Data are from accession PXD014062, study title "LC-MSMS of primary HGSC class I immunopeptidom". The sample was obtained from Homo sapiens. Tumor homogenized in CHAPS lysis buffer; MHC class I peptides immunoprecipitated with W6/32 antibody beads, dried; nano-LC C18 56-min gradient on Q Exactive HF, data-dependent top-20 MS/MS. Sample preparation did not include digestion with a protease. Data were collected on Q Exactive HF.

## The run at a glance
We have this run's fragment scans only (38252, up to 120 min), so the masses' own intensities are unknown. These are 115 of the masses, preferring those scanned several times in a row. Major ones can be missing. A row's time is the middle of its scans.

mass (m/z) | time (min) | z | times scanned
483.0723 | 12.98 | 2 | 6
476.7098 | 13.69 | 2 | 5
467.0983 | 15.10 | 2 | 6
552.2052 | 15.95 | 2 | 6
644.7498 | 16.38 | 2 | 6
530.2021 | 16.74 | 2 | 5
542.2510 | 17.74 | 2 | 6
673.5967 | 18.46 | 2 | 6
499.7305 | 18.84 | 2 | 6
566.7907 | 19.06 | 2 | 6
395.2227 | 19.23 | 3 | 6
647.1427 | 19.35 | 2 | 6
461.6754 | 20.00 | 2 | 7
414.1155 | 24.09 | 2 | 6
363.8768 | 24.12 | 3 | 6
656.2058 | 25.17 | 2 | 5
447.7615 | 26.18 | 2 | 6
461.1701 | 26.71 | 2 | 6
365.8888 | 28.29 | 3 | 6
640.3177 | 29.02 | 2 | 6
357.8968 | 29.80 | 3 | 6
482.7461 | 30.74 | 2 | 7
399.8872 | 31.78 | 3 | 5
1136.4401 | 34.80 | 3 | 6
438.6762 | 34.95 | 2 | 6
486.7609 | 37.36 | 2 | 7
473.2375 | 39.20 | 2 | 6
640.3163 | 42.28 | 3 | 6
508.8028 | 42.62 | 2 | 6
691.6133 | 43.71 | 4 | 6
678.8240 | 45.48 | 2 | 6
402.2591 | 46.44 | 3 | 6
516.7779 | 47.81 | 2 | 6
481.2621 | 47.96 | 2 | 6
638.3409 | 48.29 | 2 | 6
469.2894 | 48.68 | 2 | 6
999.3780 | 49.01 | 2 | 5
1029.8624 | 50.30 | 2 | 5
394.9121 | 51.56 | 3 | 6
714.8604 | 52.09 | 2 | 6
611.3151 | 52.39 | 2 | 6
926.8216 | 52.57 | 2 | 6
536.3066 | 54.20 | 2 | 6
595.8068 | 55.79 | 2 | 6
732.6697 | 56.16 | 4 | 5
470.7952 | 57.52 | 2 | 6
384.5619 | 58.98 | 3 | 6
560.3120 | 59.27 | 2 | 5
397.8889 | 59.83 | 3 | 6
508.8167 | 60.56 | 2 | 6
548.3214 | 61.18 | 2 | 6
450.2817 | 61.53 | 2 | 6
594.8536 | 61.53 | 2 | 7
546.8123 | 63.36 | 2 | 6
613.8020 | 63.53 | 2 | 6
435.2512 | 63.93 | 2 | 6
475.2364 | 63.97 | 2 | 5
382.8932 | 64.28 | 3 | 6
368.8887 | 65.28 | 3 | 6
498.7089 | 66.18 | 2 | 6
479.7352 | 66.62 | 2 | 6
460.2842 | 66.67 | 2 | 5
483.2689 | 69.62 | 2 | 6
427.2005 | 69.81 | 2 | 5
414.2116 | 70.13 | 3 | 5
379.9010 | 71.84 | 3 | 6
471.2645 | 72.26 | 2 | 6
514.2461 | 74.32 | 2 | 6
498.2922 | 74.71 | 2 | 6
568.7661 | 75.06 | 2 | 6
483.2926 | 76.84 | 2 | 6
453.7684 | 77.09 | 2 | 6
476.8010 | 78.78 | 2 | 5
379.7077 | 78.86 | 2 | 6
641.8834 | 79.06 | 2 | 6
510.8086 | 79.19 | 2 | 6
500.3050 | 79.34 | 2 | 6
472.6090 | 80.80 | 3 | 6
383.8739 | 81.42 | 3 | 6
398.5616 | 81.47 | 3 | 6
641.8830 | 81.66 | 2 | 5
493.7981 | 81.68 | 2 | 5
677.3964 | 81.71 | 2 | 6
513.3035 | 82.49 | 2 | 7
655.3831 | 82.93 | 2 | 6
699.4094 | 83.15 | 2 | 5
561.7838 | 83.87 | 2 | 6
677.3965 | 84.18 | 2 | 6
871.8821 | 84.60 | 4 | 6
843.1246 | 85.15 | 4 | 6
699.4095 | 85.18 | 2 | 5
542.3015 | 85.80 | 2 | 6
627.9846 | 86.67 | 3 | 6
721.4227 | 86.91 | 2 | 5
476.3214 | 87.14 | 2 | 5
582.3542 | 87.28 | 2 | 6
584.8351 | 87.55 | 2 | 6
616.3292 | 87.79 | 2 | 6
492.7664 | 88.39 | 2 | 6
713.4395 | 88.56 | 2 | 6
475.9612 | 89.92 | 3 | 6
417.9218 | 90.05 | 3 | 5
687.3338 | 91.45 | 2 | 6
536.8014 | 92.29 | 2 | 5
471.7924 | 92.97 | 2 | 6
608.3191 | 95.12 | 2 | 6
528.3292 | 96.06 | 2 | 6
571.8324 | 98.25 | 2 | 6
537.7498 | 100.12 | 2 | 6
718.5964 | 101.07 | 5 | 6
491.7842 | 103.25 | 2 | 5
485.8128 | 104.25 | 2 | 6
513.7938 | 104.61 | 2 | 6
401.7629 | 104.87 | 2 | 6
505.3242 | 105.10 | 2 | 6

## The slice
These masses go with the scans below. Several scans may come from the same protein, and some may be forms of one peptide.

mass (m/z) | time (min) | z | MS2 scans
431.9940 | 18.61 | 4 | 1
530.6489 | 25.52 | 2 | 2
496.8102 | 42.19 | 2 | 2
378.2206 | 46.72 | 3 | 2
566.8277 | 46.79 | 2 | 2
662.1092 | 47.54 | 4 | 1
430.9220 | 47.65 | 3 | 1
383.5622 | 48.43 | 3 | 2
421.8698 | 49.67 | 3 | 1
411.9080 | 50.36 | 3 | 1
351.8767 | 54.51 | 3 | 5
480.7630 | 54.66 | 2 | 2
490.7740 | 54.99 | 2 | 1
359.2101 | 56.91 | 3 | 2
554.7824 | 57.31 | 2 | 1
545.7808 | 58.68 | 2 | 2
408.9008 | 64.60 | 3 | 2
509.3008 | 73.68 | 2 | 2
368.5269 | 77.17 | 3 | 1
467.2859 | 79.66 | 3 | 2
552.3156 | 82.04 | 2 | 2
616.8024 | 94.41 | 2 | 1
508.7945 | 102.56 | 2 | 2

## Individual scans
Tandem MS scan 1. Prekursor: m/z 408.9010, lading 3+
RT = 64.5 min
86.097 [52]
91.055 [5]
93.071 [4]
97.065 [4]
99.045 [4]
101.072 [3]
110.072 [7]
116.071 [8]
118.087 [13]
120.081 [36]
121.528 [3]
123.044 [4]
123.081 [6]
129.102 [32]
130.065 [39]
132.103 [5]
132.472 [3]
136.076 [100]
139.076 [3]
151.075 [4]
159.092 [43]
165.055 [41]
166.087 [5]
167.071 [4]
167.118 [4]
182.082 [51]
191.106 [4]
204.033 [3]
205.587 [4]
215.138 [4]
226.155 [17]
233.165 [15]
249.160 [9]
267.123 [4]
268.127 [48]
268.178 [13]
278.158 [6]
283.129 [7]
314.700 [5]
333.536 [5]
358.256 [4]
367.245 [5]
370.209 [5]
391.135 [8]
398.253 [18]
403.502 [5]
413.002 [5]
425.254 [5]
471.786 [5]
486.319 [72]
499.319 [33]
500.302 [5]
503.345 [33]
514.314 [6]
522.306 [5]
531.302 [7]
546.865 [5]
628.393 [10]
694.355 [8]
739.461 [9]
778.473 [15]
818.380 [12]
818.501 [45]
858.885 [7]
Matched peaks:
imm(Y)	136.076
y1	182.082
imm(W)	159.092
imm(F)	120.081
b2-NH3	268.178
b5	628.393
b6-NH3	739.461
y5	694.355
y2	283.129
b4-NH3	514.314
b8^2	522.306
b3-NH3	367.245
b5^2	314.700
b7^2	471.786
Call: KRVFPKWTY, probability 99%

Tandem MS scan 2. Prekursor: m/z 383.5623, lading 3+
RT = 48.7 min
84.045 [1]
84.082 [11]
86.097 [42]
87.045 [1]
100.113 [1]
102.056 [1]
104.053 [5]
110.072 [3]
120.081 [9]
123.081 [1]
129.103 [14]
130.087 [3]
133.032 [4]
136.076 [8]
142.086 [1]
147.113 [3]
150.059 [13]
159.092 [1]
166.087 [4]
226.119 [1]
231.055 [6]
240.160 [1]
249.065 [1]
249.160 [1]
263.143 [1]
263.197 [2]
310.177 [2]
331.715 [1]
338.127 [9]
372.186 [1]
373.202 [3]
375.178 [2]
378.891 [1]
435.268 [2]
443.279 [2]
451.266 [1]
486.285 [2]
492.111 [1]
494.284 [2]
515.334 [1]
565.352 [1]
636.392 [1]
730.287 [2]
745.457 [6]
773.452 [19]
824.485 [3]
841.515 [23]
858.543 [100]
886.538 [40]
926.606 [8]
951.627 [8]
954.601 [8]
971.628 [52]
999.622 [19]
Matched peaks:
a7	858.543
a8	971.628
imm(L/I)	86.097
b7	886.538
b6	773.452
b8	999.622
y1	150.059
imm(K-NH3)	84.082
imm(F)	120.081
a6	745.457
imm(M)	104.053
y2	263.143
imm(Q-NH3)	84.045
Call: RRFKGQILM, probability 90%

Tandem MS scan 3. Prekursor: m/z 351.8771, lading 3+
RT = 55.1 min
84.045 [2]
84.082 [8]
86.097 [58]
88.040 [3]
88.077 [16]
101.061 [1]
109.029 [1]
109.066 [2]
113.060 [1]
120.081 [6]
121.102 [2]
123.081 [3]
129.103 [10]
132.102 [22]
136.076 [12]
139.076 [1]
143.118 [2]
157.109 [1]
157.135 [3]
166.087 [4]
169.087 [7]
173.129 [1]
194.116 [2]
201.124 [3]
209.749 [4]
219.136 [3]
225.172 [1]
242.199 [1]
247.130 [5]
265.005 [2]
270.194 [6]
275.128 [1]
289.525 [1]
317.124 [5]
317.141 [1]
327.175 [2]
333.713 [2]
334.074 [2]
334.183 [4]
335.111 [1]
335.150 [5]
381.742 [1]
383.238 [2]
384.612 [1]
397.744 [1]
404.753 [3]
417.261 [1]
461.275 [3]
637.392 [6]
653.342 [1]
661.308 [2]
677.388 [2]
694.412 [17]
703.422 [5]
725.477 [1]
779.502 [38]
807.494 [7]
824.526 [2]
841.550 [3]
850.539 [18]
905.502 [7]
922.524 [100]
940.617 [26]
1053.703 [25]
Matched peaks:
b8	922.524
imm(L/I)	86.097
a7	779.502
y1	132.102
b6	694.412
b7	807.494
b8-NH3	905.502
b5	637.392
b2	270.194
y2	247.130
imm(D)	88.040
b6-NH3	677.388
a2	242.199
int PNRGID	653.342
Call: RIPNRGIDL, probability 99%

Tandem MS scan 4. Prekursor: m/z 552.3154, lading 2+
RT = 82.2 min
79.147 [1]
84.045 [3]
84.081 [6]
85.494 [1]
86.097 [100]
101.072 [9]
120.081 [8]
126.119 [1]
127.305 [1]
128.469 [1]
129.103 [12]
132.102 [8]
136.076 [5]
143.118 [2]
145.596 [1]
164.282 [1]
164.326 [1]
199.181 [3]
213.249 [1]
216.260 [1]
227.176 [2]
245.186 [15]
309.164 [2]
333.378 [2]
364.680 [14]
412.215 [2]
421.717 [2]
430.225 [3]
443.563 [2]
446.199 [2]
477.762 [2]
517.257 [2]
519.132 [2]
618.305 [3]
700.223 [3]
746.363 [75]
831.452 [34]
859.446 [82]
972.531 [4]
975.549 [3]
Matched peaks:
imm(L/I)	86.097
b7	859.446
b6	746.363
a7	831.452
y2	245.186
b6-H2O^2	364.680
a1	101.072
y1	132.102
b8	972.531
b5	618.305
imm(Q-NH3)	84.045
b7^2	430.225
b4	517.257
b7-NH3^2	421.717
y2-H2O	227.176
b8-H2O^2	477.762
Call: QRMTTQLLL, probability 99%

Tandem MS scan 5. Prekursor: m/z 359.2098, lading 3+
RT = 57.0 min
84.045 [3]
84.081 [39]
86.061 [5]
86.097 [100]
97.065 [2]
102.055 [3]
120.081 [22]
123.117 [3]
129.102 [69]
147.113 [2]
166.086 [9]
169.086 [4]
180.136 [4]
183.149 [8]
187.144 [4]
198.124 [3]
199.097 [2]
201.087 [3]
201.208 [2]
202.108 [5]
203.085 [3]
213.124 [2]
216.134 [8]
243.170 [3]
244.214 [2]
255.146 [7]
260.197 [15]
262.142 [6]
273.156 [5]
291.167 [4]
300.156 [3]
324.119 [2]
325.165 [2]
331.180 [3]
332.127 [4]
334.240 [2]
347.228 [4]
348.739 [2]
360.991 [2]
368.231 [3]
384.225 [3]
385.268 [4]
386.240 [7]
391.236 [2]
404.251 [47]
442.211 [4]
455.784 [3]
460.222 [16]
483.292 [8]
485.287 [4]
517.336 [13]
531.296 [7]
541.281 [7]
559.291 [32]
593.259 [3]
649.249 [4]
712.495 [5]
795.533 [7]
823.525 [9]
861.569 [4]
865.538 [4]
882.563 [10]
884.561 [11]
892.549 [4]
Matched peaks:
imm(L/I)	86.097
y4	404.251
imm(K-NH3)	84.081
b5	559.291
b4	460.222
y2	260.197
y5	517.336
int SK	216.134
a5	531.296
int GSK-H2O	255.146
b5-H2O	541.281
y4-H2O	386.240
int GSK	273.156
b4-H2O	442.211
y3	347.228
int MAE	332.127
int SK-H2O	198.124
b3	331.180
imm(E-H2O)	84.045
y2-NH3	243.170
int AE	201.087
imm(E)	102.055
int MA	203.085
int AEV	300.156
Call: KMAEVIGSKL, probability 99%

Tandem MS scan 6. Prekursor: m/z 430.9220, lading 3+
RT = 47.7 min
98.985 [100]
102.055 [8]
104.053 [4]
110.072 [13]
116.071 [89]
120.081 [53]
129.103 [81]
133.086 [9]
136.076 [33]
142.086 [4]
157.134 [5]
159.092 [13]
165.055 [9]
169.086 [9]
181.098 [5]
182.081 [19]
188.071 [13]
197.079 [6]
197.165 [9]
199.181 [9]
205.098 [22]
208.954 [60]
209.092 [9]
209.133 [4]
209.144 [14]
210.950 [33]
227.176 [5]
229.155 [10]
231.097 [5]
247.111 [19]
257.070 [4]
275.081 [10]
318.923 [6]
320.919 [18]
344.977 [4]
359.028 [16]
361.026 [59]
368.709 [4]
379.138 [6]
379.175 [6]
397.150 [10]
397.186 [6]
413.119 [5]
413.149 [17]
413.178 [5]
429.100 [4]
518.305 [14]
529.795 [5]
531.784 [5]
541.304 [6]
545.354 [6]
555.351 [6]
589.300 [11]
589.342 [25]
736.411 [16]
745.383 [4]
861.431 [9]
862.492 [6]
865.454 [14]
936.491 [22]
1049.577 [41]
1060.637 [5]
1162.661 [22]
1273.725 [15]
Matched peaks:
y1-H2O	129.103
imm(F)	120.081
y9	1049.577
y5	589.342
y8	936.491
y10	1162.661
y6	736.411
y7	865.454
y4	518.305
imm(E)	102.055
b5	555.351
y6^2	368.709
Call: KLLAEFASRQK, probability 99%

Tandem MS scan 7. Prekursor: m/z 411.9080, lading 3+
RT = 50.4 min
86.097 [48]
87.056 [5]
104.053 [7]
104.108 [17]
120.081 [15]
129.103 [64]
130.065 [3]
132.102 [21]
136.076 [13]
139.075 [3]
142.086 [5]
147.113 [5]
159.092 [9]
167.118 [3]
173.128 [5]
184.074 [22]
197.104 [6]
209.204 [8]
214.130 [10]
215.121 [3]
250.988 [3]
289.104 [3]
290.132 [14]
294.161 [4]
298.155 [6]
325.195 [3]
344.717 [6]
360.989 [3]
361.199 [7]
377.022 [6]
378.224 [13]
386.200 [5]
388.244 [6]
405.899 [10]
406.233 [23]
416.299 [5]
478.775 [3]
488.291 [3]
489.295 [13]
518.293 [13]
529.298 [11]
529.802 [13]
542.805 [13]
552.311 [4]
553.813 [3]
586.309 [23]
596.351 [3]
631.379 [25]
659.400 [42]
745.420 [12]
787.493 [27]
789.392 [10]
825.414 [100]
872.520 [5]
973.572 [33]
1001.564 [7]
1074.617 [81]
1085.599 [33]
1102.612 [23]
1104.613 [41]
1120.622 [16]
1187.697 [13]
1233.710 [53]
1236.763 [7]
Matched peaks:
a9	1074.617
precursor	1233.710
imm(L/I)	86.097
a8	973.572
y5	631.379
b5-NH3	586.309
precursor-NH3^3	406.233
b9	1102.612
y1	132.102
imm(F)	120.081
y4	518.293
b9-H2O^2	542.805
b4	489.295
y6	745.420
b2	214.130
precursor-H2O^3	405.899
b8	1001.564
b3	361.199
b2-NH3	197.104
b7	872.520
imm(N)	87.056
Call: GRFKNLRETL, probability 99%

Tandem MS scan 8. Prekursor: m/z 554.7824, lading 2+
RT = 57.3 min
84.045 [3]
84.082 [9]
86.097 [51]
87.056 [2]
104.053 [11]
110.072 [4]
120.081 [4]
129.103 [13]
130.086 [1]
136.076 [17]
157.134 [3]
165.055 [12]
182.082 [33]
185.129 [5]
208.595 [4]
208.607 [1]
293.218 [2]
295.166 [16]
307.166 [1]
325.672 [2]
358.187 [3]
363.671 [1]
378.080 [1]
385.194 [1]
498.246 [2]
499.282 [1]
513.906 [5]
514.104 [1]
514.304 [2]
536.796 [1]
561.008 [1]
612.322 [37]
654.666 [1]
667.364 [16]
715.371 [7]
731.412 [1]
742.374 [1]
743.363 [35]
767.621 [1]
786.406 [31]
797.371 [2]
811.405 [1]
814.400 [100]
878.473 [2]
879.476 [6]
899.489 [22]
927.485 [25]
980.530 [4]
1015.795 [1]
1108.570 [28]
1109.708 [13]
Matched peaks:
b7	814.400
imm(L/I)	86.097
b5	612.322
b6	743.363
y1	182.082
a7	786.406
b8	927.485
a8	899.489
imm(Y)	136.076
y2	295.166
imm(M)	104.053
a6	715.371
int AL	185.129
imm(Q-NH3)	84.045
int AL-CO	157.134
a1	87.056
b7-NH3	797.371
b6-NH3^2	363.671
Call: NRVQNMALY, probability 99%

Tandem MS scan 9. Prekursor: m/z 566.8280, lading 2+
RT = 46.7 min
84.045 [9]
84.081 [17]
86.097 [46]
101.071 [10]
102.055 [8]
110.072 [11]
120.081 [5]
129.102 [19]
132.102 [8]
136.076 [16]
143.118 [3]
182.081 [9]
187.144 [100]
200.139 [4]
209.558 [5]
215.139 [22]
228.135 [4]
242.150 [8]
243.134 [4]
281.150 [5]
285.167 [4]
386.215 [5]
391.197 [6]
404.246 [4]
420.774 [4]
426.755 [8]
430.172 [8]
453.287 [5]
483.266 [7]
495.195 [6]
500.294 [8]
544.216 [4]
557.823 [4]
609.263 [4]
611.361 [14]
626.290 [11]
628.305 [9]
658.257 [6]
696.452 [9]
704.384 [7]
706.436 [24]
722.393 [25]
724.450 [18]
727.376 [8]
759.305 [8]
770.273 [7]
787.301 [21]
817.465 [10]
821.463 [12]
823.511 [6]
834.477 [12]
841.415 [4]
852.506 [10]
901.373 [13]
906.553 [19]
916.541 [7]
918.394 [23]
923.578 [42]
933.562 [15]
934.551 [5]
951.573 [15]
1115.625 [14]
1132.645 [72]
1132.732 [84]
Matched peaks:
precursor	1132.645
imm(L/I)	86.097
a8	923.578
b6-H2O	706.436
b6	724.450
imm(K-NH3)	84.081
imm(Y)	136.076
b8-H2O	933.562
b8	951.573
b5	611.361
b7	852.506
a1	101.071
a6	696.452
y1	182.081
imm(Q-NH3)	84.045
b7^2	426.755
b4	483.266
y3-H2O	391.197
y2	281.150
b3	386.215
b8-NH3	934.551
b2	285.167
precursor-H2O^2	557.823
Call: QRTPKIQVY, probability 99%

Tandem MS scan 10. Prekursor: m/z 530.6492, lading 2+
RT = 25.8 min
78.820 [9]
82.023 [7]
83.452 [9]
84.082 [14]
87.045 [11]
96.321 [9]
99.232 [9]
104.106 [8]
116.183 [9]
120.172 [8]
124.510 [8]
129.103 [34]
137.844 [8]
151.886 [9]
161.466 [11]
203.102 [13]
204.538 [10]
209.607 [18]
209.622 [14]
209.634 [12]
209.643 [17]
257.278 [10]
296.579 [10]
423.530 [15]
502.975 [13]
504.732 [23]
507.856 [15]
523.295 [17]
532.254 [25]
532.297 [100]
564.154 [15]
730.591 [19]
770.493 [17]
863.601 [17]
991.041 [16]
Matched peaks: -
Call: unknown

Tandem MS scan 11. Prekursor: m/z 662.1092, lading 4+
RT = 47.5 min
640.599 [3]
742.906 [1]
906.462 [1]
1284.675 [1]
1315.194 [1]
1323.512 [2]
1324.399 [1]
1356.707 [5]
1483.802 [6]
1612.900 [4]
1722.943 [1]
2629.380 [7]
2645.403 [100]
Matched peaks:
precursor	2645.403
y12	1483.802
y10	1284.675
y14-NH3	1722.943
b7	906.462
Call: SQWRGYKQKKAYQDRLAYLRS, probability 60%; else anything else, probability 40%

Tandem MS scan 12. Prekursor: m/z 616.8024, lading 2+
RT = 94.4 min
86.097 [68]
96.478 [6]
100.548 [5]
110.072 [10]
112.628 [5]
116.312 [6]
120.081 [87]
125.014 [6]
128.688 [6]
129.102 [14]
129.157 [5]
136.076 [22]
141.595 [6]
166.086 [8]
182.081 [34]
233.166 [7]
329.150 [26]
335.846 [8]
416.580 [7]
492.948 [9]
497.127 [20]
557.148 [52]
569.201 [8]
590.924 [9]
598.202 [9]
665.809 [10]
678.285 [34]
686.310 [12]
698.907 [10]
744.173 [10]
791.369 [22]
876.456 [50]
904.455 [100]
Matched peaks:
b8	904.455
imm(F)	120.081
imm(L/I)	86.097
a8	876.456
y1	182.081
y4	678.285
b4	329.150
imm(Y)	136.076
y5	791.369
Call: GSSPILYWFY, probability 90%; else GRYGEDLLFY, probability 5%
The fragments do not clearly separate these candidates.

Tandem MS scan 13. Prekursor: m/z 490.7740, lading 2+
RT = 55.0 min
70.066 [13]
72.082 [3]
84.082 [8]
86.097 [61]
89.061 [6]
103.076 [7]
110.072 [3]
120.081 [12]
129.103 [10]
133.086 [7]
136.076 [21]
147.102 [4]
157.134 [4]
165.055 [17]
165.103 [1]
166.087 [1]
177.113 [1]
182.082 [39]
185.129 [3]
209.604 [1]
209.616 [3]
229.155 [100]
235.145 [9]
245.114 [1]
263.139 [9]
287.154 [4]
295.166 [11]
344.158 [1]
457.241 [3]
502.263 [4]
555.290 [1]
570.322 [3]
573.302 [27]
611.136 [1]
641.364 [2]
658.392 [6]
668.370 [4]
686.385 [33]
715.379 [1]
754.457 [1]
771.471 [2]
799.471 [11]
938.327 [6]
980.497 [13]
Matched peaks:
imm(L/I)	86.097
y1	182.082
b7	686.385
b6	573.302
imm(Y)	136.076
b8	799.471
y2	295.166
imm(K-NH3)	84.082
a7	658.392
b6^2	287.154
b7-H2O	668.370
a8	771.471
b4	344.158
b6-H2O	555.290
Call: SAANKTIIY, probability 80%; else anything else, probability 20%

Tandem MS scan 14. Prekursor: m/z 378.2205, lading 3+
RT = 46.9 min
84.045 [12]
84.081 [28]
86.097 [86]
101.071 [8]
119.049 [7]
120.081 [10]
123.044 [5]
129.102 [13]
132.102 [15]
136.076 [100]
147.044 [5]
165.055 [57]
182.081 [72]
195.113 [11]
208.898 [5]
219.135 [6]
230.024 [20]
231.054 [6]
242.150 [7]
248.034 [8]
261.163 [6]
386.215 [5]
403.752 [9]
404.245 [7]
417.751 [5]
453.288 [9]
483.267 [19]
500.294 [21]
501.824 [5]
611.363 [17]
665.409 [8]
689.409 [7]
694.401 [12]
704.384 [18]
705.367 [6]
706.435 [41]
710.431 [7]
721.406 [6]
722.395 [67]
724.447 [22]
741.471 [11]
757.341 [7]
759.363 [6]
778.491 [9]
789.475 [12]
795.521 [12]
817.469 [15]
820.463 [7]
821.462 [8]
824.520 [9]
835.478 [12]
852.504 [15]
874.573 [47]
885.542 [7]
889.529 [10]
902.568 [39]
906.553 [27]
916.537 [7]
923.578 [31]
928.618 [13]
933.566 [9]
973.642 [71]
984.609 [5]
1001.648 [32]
The same neutral mass as scan 9, at another charge and at about the same time. Recurring here: scan 9's b3, b4, b5, b6, b7 and y1.
Matched peaks:
imm(Y)	136.076
imm(L/I)	86.097
y1	182.081
b6-H2O	706.435
imm(K-NH3)	84.081
b6	724.447
b4	483.267
b5	611.363
b7	852.504
imm(Q-NH3)	84.045
b7-NH3	835.478
b8-H2O	933.566
a1	101.071
b3	386.215
b7-H2O^2	417.751
Call: QRTPKIQVY, probability 99%

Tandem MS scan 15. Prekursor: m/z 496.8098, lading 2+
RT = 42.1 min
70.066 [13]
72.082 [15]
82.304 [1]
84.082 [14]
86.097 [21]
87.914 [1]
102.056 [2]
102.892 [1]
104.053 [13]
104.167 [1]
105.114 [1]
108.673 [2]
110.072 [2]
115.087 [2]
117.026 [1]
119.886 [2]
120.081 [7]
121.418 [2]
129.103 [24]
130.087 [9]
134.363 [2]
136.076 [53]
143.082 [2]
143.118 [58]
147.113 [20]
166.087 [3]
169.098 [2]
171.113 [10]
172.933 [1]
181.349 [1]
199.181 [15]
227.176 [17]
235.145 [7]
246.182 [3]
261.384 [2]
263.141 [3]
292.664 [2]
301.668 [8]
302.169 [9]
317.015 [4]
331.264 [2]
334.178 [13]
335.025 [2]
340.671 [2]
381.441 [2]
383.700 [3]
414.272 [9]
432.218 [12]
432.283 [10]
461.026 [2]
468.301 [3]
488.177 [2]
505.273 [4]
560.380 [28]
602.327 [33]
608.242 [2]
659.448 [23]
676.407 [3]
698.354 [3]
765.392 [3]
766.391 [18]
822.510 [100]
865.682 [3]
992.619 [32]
Matched peaks:
y7	822.510
a2	143.118
imm(Y)	136.076
precursor	992.619
y5	560.380
y1-H2O	129.103
y6	659.448
imm(L/I)	86.097
y1	147.113
imm(V)	72.082
imm(K-NH3)	84.082
b3	334.178
b2	171.113
y4	432.283
y1-NH3	130.087
y4-H2O	414.272
int YV-CO	235.145
y2	246.182
int YV	263.141
y8^2	468.301
Call: GIYVKSVVK, probability 99%

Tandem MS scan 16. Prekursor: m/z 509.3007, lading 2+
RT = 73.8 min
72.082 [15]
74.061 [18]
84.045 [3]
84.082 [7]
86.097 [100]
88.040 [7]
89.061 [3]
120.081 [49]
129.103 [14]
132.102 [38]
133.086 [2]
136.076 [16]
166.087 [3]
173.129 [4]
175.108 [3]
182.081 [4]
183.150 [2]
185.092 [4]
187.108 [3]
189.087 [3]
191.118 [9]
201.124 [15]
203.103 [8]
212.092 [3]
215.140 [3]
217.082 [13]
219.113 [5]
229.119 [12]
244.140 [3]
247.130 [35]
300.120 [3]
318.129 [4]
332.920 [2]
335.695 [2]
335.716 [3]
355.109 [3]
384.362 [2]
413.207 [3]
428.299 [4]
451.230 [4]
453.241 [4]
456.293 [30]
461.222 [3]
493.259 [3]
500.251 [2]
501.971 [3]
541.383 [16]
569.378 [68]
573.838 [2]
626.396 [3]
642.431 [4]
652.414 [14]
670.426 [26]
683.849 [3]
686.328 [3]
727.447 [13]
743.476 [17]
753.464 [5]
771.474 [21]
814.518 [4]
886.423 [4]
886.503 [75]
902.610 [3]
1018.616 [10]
Matched peaks:
imm(L/I)	86.097
b8	886.503
b5	569.378
y1	132.102
y2	247.130
b4	456.293
b6	670.426
b7	771.474
imm(T)	74.061
a7	743.476
a5	541.383
imm(V)	72.082
b6-H2O	652.414
int TD	217.082
y2-H2O	229.119
int TT	203.103
imm(D)	88.040
b7-H2O	753.464
int TT-H2O	185.092
a6	642.431
a4	428.299
int TTD	318.129
b2	244.140
int TTD-H2O	300.120
int IT	215.140
int TD-CO	189.087
b6^2	335.716
int TT-CO	175.108
Call: SRVLITTDL, probability 99%

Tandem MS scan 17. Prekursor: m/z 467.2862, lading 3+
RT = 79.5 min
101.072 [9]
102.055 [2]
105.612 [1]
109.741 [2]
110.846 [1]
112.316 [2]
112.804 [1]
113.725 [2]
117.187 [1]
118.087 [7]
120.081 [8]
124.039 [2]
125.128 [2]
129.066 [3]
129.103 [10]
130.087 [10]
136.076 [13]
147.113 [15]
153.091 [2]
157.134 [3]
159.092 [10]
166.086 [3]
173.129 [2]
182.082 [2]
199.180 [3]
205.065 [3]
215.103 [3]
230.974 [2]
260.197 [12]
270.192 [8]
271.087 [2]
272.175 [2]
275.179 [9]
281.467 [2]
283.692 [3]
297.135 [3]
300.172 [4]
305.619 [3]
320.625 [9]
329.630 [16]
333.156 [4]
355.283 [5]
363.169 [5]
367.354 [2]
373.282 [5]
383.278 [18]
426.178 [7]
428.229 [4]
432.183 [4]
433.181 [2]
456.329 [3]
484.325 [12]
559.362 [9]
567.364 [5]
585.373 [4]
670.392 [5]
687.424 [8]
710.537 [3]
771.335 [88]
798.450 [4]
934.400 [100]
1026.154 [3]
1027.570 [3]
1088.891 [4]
Matched peaks:
b3	383.278
y1	147.113
y2	260.197
b4	484.325
imm(W)	159.092
y1-H2O	129.103
y1-NH3	130.087
y4	559.362
imm(Q)	101.072
y5	687.424
b2	270.192
b5-H2O	567.364
a3	355.283
y3	373.282
y5-NH3	670.392
b5	585.373
int QWL	428.229
y6-NH3	798.450
b8	1027.570
a4	456.329
Call: RLITTQQWLIK, probability 99%

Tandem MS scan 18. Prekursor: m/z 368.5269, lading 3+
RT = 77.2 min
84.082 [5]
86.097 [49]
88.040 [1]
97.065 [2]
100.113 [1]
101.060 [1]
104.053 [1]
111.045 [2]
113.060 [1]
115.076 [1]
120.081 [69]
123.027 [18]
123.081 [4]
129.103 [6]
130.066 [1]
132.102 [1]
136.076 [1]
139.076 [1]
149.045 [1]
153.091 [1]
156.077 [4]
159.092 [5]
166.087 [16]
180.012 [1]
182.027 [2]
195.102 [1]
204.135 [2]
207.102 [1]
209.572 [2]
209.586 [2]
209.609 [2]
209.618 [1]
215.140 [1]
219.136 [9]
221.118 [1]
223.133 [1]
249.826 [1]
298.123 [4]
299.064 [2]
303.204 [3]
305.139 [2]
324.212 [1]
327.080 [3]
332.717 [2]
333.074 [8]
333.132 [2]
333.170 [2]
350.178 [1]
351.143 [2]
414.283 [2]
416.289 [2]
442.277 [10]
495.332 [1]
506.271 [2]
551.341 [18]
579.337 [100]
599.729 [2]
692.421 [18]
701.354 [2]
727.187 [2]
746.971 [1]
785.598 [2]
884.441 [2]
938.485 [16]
Matched peaks:
b5	579.337
imm(F)	120.081
imm(L/I)	86.097
a5	551.341
b6	692.421
b8	938.485
y1	166.087
b4	442.277
a4	414.283
imm(M)	104.053
imm(D)	88.040
Call: SRVVHIMDF, probability 95%

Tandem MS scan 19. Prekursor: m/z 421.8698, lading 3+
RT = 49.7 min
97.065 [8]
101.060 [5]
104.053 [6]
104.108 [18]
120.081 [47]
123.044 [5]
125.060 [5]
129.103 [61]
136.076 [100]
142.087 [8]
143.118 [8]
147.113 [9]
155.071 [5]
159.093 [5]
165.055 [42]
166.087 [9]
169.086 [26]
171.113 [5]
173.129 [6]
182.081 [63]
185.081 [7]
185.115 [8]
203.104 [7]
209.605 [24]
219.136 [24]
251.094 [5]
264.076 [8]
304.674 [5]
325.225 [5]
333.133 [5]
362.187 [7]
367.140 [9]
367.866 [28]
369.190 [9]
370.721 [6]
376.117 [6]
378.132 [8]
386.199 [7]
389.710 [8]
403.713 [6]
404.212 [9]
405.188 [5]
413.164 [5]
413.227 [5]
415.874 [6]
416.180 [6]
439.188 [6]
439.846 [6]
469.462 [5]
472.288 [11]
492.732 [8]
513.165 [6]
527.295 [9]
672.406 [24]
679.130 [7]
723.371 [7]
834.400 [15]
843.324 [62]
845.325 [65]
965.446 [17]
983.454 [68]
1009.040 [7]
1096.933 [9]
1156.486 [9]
Matched peaks:
imm(Y)	136.076
b7	983.454
y1	182.081
b7-H2O	965.446
b5	723.371
b5^2	362.187
imm(M)	104.053
int DME	376.117
b4^2	304.674
imm(W)	159.093
Call: KRWHDMEVY, probability 99%

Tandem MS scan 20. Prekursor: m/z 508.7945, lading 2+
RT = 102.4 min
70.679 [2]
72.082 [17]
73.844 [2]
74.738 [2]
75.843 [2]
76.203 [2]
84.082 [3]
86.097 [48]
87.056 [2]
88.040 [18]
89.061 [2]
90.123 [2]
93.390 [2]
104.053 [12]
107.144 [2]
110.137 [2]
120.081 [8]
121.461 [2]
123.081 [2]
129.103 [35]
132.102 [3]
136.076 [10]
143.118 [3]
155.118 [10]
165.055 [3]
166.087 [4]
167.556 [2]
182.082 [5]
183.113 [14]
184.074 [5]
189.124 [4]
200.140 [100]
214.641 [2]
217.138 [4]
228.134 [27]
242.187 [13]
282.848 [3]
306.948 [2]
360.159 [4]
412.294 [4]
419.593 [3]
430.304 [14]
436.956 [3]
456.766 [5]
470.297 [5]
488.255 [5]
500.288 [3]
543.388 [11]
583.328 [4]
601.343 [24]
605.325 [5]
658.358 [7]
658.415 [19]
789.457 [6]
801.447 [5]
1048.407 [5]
Matched peaks:
a2	200.140
imm(L/I)	86.097
b2	228.134
y6	658.415
imm(D)	88.040
y4	430.304
int IK	242.187
imm(M)	104.053
y5	543.388
y7	789.457
int DIKI	470.297
int MDIK	488.255
y2	189.124
int LMD	360.159
y4-H2O	412.294
y1	132.102
imm(K-NH3)	84.082
a1	87.056
Call: NLMDIKIGL, probability 95%

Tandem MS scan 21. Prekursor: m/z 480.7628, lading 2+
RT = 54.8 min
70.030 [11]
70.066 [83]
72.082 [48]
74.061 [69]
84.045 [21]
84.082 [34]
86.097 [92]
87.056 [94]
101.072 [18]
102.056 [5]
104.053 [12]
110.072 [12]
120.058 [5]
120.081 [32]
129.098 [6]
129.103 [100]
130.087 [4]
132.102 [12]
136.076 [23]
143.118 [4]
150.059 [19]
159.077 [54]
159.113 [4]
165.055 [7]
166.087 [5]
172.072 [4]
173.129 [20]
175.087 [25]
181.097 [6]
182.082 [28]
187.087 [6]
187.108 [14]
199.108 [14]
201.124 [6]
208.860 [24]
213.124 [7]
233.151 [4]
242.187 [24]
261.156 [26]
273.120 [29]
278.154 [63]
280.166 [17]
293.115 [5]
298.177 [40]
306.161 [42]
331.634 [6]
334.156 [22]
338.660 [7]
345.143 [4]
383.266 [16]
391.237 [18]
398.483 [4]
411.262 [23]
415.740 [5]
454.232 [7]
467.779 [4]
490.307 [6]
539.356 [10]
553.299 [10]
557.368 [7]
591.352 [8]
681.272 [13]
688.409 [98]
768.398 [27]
Matched peaks:
y6	688.409
imm(N)	87.056
imm(L/I)	86.097
imm(P)	70.066
a1	74.061
y2	278.154
b2	159.077
imm(V)	72.082
int PTV	298.177
imm(K-NH3)	84.082
b3	273.120
int IK	242.187
int PTVI	411.262
int TV-CO	173.129
y1	150.059
y3	391.237
int PTV-H2O	280.166
int PT	199.108
imm(M)	104.053
int PTVIK	539.356
y5	591.352
y4	490.307
int TV	201.124
int PT-H2O	181.097
int GN	172.072
Call: TGNPTVIKM, probability 99%

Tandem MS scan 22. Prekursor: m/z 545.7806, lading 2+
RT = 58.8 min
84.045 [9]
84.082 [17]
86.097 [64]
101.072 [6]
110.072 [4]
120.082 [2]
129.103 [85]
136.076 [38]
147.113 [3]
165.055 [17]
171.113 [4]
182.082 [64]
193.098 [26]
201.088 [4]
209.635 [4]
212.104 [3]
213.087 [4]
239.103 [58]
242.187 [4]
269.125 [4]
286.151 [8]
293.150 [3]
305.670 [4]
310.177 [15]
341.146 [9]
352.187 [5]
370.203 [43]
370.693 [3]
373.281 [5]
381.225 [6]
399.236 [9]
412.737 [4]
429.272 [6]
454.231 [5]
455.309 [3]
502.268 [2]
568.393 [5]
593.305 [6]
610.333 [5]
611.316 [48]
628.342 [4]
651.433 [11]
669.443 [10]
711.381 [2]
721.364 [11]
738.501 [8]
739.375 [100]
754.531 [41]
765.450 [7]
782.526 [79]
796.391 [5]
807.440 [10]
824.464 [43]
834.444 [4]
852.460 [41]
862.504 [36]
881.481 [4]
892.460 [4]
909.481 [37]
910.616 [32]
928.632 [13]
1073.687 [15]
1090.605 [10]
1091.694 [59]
Matched peaks:
b6	739.375
imm(L/I)	86.097
y1	182.082
y2	239.103
b5	611.316
a7	824.464
b7	852.460
imm(Y)	136.076
b8	909.481
b6-H2O	721.364
imm(E-H2O)	84.045
int PDQ	341.146
b3	399.236
b2	286.151
imm(Q)	101.072
b3-H2O	381.225
b5-H2O	593.305
y3	352.187
int IPDQ	454.231
b7-H2O	834.444
b2-NH3	269.125
a8	881.481
int LG	171.113
b8-NH3	892.460
int PD	213.087
a6	711.381
Call: ERIPDQLGY, probability 99%
Apparently also in the isolation window: KRGILTLKY (2+), giving y2 310.177, b4 455.309, b5 568.393, b6 669.443, b7 782.526, b8 910.616

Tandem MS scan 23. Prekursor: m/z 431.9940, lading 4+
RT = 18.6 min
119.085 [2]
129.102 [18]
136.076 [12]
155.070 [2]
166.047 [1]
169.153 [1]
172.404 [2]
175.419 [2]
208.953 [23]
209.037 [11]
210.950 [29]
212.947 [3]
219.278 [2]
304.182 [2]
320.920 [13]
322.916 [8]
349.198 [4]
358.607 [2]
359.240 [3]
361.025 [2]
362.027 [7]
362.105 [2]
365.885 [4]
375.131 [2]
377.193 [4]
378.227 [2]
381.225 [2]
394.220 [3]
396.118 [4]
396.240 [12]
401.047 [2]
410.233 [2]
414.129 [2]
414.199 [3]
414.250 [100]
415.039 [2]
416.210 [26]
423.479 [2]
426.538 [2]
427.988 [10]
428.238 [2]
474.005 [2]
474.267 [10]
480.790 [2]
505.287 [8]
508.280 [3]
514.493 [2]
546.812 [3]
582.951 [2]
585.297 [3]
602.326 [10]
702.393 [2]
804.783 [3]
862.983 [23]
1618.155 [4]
Matched peaks:
precursor^2	862.983
imm(Y)	136.076
y5	602.326
y4	474.267
b4	505.287
a3	349.198
b3	377.193
b12^3	508.280
y5-NH3	585.297
y3	359.240
y9^2	546.812
b6^2	381.225
b8^2	480.790
Call: RGYKQKKAYQDRLA, probability 99%

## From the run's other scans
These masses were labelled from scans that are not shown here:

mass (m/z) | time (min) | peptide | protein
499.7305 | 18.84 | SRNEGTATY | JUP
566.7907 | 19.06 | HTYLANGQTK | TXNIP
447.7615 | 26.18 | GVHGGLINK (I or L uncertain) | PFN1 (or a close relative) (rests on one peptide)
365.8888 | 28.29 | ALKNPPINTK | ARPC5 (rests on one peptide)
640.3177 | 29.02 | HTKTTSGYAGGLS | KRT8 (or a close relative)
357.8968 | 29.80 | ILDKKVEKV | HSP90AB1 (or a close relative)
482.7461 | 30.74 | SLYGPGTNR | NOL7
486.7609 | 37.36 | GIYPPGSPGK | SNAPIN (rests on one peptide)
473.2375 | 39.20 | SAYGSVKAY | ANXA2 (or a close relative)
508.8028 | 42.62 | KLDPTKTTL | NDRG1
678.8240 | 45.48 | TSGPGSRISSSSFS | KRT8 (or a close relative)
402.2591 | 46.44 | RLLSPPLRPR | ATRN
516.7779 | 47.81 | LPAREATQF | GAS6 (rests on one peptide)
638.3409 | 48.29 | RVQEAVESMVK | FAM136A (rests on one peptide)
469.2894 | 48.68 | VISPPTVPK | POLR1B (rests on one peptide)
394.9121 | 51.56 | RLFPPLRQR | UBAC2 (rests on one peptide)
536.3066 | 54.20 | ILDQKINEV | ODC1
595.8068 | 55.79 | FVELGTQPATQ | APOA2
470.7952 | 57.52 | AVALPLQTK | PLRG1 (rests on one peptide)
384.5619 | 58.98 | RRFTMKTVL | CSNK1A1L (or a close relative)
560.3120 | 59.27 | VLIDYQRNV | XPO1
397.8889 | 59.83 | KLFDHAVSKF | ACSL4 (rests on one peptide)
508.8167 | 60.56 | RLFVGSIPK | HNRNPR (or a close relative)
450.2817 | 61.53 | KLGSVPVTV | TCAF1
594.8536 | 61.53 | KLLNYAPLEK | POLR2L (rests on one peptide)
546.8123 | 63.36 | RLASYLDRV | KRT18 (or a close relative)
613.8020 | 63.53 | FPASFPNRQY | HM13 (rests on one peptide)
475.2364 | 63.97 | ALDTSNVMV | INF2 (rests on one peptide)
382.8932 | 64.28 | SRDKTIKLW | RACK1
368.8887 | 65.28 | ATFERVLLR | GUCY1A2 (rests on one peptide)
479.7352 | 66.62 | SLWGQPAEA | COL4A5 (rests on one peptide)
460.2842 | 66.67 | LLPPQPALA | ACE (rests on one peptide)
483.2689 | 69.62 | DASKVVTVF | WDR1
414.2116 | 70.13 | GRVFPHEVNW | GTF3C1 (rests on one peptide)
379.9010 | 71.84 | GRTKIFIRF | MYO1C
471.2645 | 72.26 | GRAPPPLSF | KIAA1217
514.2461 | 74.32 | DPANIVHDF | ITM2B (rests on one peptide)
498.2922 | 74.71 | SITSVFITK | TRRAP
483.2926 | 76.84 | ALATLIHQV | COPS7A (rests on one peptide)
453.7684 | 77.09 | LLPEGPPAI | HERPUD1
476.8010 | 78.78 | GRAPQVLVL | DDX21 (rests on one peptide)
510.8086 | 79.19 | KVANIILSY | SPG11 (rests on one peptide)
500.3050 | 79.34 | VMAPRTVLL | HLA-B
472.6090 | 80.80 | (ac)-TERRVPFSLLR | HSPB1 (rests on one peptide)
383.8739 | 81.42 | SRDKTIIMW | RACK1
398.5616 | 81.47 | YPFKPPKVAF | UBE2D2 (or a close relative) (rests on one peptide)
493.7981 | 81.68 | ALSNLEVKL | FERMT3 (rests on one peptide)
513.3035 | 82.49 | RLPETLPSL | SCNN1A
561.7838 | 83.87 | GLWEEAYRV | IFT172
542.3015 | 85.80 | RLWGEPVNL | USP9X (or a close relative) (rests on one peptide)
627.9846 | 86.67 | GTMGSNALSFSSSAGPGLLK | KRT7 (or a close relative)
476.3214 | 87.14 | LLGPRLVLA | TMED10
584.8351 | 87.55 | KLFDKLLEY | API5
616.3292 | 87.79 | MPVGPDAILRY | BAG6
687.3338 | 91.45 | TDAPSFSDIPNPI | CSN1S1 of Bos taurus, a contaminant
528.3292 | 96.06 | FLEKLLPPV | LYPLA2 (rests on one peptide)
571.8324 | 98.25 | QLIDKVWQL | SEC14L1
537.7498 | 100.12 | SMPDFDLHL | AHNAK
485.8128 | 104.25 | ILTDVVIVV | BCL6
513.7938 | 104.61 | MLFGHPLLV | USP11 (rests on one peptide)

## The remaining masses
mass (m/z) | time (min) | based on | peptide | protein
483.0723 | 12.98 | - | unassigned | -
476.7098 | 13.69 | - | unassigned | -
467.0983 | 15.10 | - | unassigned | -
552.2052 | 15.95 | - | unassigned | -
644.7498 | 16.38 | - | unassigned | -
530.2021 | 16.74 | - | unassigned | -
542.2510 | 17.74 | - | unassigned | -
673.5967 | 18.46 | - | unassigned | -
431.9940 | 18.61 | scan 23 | RGYKQKKAYQDRLA | IQGAP1
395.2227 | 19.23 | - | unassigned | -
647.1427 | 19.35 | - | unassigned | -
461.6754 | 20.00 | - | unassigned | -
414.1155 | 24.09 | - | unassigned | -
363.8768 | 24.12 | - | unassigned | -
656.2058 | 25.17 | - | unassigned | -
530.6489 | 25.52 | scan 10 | unassigned | -
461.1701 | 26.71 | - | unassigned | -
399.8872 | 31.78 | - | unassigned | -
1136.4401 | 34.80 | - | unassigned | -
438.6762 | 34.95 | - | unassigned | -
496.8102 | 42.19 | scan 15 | GIYVKSVVK | AFDN
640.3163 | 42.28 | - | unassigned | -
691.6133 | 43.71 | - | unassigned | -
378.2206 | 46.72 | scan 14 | QRTPKIQVY | B2M
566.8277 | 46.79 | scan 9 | QRTPKIQVY | B2M
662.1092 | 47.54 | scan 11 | SQWRGYKQKKAYQDRLAYLRS (uncertain) | IQGAP1, if the peptide is right
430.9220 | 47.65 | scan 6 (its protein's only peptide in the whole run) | KLLAEFASRQK | UBR3 (rests on one peptide)
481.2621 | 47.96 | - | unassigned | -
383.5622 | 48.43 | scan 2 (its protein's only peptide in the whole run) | RRFKGQILM | RPL32 (rests on one peptide)
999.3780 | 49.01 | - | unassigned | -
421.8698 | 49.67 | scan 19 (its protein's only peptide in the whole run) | KRWHDMEVY | OSER1 (rests on one peptide)
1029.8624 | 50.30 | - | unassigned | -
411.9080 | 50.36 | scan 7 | GRFKNLRETL | RASGRF2
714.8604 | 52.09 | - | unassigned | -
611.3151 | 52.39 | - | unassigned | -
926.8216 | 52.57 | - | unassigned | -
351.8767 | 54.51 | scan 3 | RIPNRGIDL | MATR3
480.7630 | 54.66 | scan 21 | TGNPTVIKM | IQGAP1 (or a close relative)
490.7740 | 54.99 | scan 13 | SAANKTIIY (uncertain) | MDN1, if the peptide is right
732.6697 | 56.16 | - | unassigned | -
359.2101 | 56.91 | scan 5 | KMAEVIGSKL | MDN1
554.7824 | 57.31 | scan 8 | NRVQNMALY | SSR4
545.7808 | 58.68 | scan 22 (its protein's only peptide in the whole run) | ERIPDQLGY | LAMTOR4 (rests on one peptide)
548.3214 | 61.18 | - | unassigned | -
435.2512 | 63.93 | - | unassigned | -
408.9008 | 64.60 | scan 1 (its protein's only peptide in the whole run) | KRVFPKWTY | TSR1 (rests on one peptide)
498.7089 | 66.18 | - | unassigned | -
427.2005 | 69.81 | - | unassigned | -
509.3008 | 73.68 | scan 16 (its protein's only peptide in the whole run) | SRVLITTDL | EIF4A1 (or a close relative) (rests on one peptide)
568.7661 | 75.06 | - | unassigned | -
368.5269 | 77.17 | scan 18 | SRVVHIMDF | MATR3
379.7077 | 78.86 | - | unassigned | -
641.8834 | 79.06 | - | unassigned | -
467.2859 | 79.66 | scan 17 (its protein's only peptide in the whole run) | RLITTQQWLIK | MT-ATP6 (rests on one peptide)
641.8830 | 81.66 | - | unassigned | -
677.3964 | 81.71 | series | likely a PEG-type polymer or detergent, one of a series 44.026 Da apart in neutral mass | -
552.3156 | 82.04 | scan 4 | QRMTTQLLL | FOLR1
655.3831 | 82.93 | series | likely a PEG-type polymer or detergent, one of a series 44.026 Da apart in neutral mass | -
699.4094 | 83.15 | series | likely a PEG-type polymer or detergent, one of a series 44.026 Da apart in neutral mass | -
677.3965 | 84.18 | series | likely a PEG-type polymer or detergent, one of a series 44.026 Da apart in neutral mass | -
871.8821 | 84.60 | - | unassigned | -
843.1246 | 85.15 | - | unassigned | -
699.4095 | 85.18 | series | likely a PEG-type polymer or detergent, one of a series 44.026 Da apart in neutral mass | -
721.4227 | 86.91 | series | likely a PEG-type polymer or detergent, one of a series 44.026 Da apart in neutral mass | -
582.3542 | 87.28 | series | likely a PEG-type polymer or detergent, one of a series 44.026 Da apart in neutral mass | -
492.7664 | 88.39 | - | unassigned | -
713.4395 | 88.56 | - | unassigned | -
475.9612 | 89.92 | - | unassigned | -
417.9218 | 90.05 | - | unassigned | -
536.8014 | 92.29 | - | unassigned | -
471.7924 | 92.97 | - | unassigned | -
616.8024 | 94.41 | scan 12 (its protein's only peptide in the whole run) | GSSPILYWFY | FCRL5 (rests on one peptide)
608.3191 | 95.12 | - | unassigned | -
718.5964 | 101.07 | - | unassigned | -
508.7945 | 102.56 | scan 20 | NLMDIKIGL | IQGAP1 (or a close relative)
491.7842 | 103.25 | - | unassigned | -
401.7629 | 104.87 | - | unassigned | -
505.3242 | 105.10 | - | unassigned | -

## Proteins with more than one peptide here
- Scans 3 and 18: 2 peptides of Matrin-3 (MATR3, P43243). These scans cover residues 397-405 and 578-586 of its 847 residues.
- Scans 20, 21 and 23: 3 peptides of Ras GTPase-activating-like protein IQGAP1 (IQGAP1, P46940). These scans cover residues 787-800, 911-919 and 1046-1054 of its 1657 residues. 2 of the peptides could also come from a close relative. Scan 11 may belong here too.